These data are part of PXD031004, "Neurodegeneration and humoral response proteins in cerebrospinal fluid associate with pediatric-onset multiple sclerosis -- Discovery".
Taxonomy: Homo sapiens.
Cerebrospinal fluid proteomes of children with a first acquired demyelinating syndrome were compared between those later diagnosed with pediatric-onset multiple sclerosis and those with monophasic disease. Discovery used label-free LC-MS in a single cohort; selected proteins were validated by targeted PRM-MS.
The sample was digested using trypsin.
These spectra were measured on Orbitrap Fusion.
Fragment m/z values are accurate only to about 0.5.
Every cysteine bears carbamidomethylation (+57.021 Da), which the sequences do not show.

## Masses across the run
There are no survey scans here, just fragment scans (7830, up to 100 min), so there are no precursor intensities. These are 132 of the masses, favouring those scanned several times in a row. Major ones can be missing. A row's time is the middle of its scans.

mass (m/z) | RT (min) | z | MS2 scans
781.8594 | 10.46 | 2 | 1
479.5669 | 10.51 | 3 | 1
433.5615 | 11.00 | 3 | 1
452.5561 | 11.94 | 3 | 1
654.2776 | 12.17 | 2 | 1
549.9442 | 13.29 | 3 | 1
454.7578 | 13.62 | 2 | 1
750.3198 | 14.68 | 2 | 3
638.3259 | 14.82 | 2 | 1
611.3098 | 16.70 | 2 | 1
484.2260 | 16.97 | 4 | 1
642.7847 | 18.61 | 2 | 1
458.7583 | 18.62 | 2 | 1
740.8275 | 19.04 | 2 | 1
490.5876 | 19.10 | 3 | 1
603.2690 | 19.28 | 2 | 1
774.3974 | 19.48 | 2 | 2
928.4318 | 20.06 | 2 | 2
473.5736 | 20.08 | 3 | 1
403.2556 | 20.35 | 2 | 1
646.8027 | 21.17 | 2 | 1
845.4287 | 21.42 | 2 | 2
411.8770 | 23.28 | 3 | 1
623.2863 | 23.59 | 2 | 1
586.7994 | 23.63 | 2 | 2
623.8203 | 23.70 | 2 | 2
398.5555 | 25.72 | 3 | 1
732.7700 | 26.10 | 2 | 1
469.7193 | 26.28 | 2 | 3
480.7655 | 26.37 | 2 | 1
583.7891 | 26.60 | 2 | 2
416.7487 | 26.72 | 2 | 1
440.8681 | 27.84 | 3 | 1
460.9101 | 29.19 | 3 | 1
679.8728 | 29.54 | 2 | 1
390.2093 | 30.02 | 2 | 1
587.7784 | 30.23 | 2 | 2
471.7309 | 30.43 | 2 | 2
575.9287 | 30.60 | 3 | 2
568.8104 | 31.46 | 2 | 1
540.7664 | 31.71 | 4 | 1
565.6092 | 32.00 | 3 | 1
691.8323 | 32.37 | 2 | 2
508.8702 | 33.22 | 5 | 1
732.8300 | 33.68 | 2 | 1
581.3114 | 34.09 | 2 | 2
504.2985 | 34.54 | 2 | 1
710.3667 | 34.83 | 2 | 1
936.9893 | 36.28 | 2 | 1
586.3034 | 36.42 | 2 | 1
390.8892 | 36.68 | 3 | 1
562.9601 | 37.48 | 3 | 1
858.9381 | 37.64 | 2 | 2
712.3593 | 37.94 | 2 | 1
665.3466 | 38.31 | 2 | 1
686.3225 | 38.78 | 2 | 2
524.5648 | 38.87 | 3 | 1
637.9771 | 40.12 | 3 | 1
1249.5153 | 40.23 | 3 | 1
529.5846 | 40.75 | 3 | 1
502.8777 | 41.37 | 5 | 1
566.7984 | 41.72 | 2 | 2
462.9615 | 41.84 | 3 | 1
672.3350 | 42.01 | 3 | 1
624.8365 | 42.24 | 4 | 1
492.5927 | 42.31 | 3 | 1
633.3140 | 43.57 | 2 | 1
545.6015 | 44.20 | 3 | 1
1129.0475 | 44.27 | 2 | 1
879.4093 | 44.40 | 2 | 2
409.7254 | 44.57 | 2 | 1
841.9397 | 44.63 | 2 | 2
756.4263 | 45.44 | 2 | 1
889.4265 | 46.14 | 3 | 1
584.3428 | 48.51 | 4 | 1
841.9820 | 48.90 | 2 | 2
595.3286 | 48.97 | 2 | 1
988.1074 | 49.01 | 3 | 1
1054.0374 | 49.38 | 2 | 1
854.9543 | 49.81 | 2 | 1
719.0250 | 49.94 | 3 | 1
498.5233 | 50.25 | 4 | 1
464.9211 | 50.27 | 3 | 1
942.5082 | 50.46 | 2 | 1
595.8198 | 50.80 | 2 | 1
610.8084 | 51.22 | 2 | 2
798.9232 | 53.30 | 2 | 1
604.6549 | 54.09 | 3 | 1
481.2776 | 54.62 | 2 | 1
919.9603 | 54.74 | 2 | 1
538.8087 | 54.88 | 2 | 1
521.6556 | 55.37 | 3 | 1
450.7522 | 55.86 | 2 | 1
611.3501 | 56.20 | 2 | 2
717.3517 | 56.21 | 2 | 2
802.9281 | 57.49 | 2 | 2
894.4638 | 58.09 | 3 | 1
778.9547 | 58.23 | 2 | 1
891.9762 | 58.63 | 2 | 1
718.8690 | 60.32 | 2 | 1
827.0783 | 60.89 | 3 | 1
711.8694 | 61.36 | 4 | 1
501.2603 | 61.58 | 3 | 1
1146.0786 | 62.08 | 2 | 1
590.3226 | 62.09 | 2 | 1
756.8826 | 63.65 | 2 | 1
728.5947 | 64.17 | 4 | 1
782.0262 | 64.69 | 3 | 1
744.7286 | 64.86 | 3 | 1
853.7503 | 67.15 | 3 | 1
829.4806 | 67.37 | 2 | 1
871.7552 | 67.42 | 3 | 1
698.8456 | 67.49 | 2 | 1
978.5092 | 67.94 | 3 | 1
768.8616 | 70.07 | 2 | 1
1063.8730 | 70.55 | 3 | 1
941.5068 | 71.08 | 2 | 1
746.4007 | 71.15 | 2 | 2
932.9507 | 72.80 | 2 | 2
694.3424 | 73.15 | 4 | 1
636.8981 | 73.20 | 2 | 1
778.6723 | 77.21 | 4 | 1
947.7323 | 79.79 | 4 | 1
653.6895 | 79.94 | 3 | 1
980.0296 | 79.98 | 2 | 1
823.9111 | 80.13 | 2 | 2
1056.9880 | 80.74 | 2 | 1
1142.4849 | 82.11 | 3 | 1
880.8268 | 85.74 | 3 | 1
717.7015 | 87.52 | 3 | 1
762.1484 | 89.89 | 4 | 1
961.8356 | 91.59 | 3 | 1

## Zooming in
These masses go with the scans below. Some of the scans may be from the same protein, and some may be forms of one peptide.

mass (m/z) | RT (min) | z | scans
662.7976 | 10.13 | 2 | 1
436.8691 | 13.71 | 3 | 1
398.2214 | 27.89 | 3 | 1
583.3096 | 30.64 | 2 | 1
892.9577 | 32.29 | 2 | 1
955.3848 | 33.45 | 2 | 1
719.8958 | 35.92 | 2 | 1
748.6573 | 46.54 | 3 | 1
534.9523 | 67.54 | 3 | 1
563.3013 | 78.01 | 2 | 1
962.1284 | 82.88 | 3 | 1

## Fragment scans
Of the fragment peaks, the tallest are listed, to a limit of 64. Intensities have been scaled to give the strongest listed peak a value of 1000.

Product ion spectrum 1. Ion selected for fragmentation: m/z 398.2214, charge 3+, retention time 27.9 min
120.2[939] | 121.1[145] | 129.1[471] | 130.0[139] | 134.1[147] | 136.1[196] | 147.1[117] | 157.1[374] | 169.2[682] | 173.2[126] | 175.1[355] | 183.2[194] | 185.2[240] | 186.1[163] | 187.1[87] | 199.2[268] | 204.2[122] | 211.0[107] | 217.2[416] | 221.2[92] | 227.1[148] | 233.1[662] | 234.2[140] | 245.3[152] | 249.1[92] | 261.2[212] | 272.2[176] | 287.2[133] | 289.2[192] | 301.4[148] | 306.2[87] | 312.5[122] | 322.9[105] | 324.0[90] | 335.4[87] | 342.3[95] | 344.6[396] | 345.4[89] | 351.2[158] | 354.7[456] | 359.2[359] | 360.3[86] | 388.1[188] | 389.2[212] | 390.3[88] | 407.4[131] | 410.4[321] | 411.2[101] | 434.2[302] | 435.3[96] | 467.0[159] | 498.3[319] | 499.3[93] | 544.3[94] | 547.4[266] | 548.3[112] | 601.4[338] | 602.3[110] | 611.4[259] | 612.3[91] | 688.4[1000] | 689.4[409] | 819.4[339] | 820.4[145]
Annotated peaks: Imm-F (120.2), y1-H2O (157.1), y1 (175.1), a2 (233.1), b2 (261.2), y6 2+ (301.4), y3 (359.2), y3 isotope (360.3), y8 2+ (410.4), y9 2+ (467.0), y5 (544.3), y6 (601.4), y6 isotope (602.3), y7 (688.4), y7 isotope (689.4), y8 (819.4), y8 isotope (820.4)
Proposed sequence: FLLMSGGKPSR, 0.99
Source protein: Reelin (RELN, P78509)

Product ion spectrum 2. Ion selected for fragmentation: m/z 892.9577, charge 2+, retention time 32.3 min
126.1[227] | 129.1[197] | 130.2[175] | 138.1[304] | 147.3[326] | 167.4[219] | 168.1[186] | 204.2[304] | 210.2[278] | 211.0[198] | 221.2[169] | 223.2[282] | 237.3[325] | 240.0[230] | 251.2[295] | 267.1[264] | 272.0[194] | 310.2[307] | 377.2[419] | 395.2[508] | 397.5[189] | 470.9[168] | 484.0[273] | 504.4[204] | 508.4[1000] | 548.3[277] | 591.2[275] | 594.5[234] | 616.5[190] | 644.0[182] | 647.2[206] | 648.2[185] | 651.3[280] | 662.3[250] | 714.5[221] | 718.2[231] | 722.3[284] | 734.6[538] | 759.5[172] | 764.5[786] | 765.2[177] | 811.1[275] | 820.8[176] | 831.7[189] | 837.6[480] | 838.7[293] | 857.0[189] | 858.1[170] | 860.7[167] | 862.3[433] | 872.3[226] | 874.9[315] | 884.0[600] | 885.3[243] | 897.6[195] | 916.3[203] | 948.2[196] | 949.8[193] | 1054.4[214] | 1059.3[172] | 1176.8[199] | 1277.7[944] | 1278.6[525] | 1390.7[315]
Annotated peaks: y1-H2O (129.1), y1 (147.3), b2-H2O (240.0), y2 (310.2), b3-H2O (377.2), b3 (395.2), y3 (397.5), b4 (508.4), b5-H2O (591.2), y5 (647.2), b6 (722.3), y6 (734.6), y13 2+ (764.5), b7 (837.6), b7 isotope (838.7), p-H2O 2+ (884.0), y10 (1176.8), y11 (1277.7), y11 isotope (1278.6), y12 (1390.7)
Proposed sequence: KEHITLDTLSYSSYK, 0.99
Source protein: Reelin (RELN, P78509)

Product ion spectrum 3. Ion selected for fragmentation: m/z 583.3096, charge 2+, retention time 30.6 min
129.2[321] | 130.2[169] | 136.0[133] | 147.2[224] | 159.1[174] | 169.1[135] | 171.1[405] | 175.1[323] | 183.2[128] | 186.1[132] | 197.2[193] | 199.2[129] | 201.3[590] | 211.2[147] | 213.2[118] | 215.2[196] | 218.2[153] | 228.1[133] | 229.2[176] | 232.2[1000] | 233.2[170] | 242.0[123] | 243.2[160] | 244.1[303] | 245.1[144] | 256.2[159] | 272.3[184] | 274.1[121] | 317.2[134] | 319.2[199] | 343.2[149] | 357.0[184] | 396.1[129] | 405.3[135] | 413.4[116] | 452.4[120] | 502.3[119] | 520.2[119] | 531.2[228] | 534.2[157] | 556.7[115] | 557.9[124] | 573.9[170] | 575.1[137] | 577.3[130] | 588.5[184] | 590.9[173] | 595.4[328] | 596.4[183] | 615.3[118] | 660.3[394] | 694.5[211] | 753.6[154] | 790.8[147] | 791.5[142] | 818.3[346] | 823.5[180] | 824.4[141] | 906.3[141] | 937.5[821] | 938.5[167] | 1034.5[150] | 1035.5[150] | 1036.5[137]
Annotated peaks: y1-H2O (129.2), y1 (147.2), a2 (201.3), b2-H2O (211.2), b2 (229.2), y2-NH3 (243.2), b3 (357.0), y7 2+ (405.3), b8 (906.3), y8 (937.5), y8 isotope (938.5), y9 (1034.5)
Proposed sequence: MPKFSMPSLK, 0.95
Source protein: Neuroblast differentiation-associated protein AHNAK (AHNAK, Q09666)

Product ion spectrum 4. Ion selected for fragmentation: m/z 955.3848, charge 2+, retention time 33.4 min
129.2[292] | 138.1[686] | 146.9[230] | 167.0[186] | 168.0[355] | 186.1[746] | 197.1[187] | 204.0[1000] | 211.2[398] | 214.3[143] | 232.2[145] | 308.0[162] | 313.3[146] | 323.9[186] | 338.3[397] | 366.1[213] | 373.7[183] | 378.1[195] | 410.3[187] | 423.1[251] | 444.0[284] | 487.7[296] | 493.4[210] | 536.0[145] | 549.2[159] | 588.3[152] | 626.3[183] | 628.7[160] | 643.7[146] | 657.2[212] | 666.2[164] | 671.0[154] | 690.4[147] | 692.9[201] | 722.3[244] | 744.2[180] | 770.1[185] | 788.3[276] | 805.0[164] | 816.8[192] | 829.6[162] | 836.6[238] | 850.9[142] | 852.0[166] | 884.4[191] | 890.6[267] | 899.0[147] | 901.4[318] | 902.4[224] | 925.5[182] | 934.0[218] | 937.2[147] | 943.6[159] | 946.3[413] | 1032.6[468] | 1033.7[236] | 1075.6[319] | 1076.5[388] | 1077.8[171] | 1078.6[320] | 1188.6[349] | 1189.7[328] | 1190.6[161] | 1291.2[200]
Annotated peaks: y2 (232.2), b2 (308.0), b3 (423.1), b6 (722.3), y7 (788.3), y8-NH3 (884.4), y8 (901.4), y8 isotope (902.4), p-H2O 2+ (946.3), y9 (1032.6), y9 isotope (1033.7), y11 (1188.6), y11 isotope (1189.7)
Proposed sequence: FCDSPDGVMLCGSHDGR, 0.99
Source protein: Reelin (RELN, P78509)

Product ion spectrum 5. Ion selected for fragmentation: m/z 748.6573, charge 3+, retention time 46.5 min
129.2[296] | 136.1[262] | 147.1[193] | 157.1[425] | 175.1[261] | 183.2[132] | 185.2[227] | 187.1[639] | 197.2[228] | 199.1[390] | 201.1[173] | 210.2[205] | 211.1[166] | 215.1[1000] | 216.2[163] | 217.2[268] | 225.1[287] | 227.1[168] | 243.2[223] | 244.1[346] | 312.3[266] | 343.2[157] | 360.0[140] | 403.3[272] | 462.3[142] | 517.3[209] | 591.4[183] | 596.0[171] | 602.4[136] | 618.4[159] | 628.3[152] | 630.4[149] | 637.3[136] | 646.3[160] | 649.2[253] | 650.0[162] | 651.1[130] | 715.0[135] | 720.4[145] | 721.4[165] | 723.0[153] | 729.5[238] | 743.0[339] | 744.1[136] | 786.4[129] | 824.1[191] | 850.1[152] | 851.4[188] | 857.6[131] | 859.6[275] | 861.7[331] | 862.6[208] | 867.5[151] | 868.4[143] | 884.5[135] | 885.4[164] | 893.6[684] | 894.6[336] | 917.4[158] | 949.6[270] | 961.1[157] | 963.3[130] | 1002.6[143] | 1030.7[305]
Annotated peaks: Imm-Y (136.1), y1-H2O (157.1), y1 (175.1), a2 (215.1), b2-H2O (225.1), b2 (243.2), y3 (462.3), y4 (591.4), y5 (720.4), p-H2O 3+ (743.0), b7-H2O (786.4), y6 (867.5), y14 2+ (893.6)
Proposed sequence: ELSEPTM[+15.9949]YHTGDFEEWTR, 0.90
Source protein: Reelin (RELN, P78509)

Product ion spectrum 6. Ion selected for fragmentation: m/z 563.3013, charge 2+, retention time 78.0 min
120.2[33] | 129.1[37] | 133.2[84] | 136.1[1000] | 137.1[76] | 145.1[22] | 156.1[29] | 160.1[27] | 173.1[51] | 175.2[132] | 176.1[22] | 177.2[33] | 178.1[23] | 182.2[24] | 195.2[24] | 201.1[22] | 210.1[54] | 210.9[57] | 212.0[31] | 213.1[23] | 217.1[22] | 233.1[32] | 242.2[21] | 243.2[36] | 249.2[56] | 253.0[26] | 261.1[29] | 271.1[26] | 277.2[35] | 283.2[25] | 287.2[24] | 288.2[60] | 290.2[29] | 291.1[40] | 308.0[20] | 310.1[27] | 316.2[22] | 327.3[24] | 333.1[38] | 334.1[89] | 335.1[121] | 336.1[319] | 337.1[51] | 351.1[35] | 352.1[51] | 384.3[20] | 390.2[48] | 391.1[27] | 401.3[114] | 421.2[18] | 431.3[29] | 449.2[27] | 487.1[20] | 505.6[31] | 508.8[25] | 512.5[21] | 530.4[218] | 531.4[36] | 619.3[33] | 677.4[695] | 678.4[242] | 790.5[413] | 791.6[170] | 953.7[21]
Annotated peaks: Imm-F (120.2), Imm-Y (136.1), a2 (145.1), b2 (173.1), y1 (175.2), y2 (288.2), b3 (336.1), y3-NH3 (384.3), y3 (401.3), b4 (449.2), y4 (530.4), y4 isotope (531.4), y5 (677.4), y5 isotope (678.4), y6 (790.5), y6 isotope (791.6)
Proposed sequence: DGYLFQ[+0.9840]LLR, 0.99
Source protein: Histidine-rich glycoprotein (HRG, P04196)

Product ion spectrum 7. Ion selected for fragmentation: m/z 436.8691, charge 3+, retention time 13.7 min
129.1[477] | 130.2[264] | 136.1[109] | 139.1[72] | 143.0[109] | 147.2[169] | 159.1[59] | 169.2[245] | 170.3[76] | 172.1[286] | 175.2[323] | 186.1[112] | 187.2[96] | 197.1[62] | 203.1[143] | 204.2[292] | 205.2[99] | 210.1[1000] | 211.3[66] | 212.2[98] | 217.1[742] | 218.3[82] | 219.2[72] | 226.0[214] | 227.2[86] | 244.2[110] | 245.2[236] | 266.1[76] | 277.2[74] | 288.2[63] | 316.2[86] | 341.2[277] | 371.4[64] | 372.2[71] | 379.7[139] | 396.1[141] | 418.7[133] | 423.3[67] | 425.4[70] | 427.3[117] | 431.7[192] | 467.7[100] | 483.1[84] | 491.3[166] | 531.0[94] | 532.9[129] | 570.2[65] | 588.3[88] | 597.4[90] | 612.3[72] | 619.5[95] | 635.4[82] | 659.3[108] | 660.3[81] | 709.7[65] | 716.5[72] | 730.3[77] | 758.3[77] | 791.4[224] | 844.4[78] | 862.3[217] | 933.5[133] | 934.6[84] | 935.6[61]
Annotated peaks: y1-H2O (129.1), y1 (147.2), y2 (204.2), a2 (217.1), b2 (245.2), y8 2+ (396.1), y9 2+ (431.7), y10 2+ or b9 2+ (467.7), y5 (491.3), y11 2+ (532.9), y6 (619.5), y7-H2O (716.5), y8 (791.4), y9 (862.3), y10 or b9 (933.5)
Proposed sequence: MLMAAGDKDGDGK, 0.99
Source protein: Parvalbumin alpha (PVALB, P20472)

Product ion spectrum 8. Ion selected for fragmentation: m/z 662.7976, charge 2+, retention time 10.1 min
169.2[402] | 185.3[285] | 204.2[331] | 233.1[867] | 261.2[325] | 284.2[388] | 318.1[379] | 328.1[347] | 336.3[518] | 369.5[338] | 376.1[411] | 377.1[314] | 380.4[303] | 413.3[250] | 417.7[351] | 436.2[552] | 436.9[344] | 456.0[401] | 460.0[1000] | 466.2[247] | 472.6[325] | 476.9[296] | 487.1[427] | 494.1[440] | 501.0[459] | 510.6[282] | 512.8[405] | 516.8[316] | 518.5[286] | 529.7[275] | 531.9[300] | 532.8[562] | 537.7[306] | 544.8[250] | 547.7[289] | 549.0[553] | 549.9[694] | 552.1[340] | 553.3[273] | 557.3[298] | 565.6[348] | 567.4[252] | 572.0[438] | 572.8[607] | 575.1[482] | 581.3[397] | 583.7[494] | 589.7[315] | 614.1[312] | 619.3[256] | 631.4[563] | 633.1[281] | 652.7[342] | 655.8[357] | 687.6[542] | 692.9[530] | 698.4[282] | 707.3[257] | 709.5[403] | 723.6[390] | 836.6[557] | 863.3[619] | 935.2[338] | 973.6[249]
Compared with scan 7, this peptide measures about 16.00 Da heavier. Recurring here: that scan's y2, y6 and y11 2+. Moved by the same mass: that scan's b2 to 261.2.
Annotated peaks: y2 (204.2), a2 (233.1), b2 (261.2), y4 (376.1), y11 2+ (532.8), y6 (619.3)
Proposed sequence: M[+15.9949]LMAAGDKDGDGK, 0.85; else another sequence or form, 0.15
Source protein: Parvalbumin alpha (PVALB, P20472)

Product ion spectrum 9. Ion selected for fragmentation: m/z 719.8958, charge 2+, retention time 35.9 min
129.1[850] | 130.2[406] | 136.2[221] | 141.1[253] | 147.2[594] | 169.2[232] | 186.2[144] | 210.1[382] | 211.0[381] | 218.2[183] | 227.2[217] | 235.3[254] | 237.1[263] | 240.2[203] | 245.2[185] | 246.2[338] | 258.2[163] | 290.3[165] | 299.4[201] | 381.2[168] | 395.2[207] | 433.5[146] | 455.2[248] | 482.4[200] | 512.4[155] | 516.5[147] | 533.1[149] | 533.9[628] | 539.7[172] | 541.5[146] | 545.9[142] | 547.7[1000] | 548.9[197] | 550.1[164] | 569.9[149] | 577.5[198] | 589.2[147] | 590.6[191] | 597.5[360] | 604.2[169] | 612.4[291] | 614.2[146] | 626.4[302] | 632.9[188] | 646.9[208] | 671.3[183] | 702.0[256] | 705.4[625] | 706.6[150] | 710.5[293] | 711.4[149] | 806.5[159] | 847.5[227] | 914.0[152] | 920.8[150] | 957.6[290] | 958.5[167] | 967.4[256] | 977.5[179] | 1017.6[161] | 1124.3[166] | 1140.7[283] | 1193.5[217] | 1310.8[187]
Annotated peaks: y1-H2O (129.1), Imm-Y (136.2), y1 (147.2), b2-NH3 (169.2), b2 (186.2), y2 (246.2), b3 (299.4), y4 (482.4), b9 2+ (547.7), b10 2+ (597.5), y5-NH3 (612.4), b8 (957.6), b8 isotope (958.5), y8 (977.5), y9 (1140.7), b10 (1193.5), y11 (1310.8)
Proposed sequence: KGIYSFNFHVVK, 0.99
Source protein: Cerebellin-1 (CBLN1, P23435)

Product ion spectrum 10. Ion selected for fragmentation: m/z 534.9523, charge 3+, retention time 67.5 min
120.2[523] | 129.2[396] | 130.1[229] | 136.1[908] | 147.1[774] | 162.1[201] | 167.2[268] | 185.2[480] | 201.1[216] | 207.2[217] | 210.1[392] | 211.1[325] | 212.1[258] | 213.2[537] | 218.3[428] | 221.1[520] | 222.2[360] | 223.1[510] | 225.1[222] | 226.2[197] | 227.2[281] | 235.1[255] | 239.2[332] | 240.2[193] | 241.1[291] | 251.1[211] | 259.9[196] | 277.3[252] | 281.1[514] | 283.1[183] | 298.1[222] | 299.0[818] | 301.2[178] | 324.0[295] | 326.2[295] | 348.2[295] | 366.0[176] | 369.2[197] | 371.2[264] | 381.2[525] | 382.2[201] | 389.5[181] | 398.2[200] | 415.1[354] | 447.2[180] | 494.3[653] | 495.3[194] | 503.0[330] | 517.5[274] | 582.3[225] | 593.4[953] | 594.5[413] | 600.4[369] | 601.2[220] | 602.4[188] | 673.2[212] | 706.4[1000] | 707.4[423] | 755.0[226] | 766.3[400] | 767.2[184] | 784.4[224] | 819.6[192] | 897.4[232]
Annotated peaks: Imm-F (120.2), Imm-Y (136.1), y1 (147.1), y2-NH3 (201.1), a2 (207.2), y2 (218.3), b2 (235.1), y3 (381.2), b3 (398.2), y4 (494.3), y4 isotope (495.3), b5-H2O (582.3), y5 (593.4), y5 isotope (594.5), b5 (600.4), y6 (706.4), y6 isotope (707.4), b7 (784.4), y7 (819.6), b8 (897.4)
Proposed sequence: FSYSDPSIIVLYAK, 0.99
Source protein: Reelin (RELN, P78509)

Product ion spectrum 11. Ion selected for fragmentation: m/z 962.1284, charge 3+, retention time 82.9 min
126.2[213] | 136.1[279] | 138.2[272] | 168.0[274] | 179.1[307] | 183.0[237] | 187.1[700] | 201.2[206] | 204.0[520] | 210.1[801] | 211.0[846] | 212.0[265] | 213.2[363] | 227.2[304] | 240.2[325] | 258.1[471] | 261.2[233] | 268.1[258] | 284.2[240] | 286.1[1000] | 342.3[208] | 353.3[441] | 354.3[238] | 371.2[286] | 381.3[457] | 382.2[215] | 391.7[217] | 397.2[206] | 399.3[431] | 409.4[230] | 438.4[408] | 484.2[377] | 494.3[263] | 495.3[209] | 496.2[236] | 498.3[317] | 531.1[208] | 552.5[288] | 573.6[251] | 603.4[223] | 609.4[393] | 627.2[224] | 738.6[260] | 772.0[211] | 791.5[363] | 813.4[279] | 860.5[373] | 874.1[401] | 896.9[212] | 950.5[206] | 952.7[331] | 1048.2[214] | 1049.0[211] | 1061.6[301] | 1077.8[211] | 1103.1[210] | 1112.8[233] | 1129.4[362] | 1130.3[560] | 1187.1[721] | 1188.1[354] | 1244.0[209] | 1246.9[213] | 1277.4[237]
Annotated peaks: Imm-Y (136.1), y2 2+ (138.2), b2 (187.1), a3 (258.1), b3-H2O (268.1), b3 (286.1), a4 (371.2), b4-H2O (381.3), b4 (399.3), y3 (438.4), b5-H2O (494.3), b6 (627.2), y6 (813.4), y15 2+ (896.9), y7 (950.5), y18 2+ (1048.2), y19 2+ (1129.4), y20 2+ (1187.1), y21 2+ (1244.0), y10 (1277.4)
Proposed sequence: EGVLLDYSTDGGITWTLLHEMDYQK, 0.99
Source protein: Reelin (RELN, P78509)

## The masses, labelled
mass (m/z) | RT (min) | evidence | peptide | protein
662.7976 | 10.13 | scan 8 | M[+15.9949]LMAAGDKDGDGK | PVALB
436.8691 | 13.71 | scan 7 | MLMAAGDKDGDGK | PVALB
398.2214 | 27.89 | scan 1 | FLLMSGGKPSR | RELN
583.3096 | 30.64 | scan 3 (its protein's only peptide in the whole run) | MPKFSMPSLK | AHNAK (rests on one peptide)
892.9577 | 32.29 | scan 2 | KEHITLDTLSYSSYK | RELN
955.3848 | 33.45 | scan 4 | FCDSPDGVMLCGSHDGR | RELN
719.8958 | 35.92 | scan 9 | KGIYSFNFHVVK | CBLN1
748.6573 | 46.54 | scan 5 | ELSEPTM[+15.9949]YHTGDFEEWTR | RELN
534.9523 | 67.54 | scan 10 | FSYSDPSIIVLYAK | RELN
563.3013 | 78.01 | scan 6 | DGYLFQ[+0.9840]LLR | HRG
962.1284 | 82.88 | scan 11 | EGVLLDYSTDGGITWTLLHEMDYQK | RELN

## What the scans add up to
- Scans 1, 2, 4, 5, 10 and 11: 6 peptides of Reelin (RELN, P78509). These scans cover residues 275-288, 504-518, 1353-1370, 2182-2192, 2722-2738 and 2973-2997 of its 3460 residues.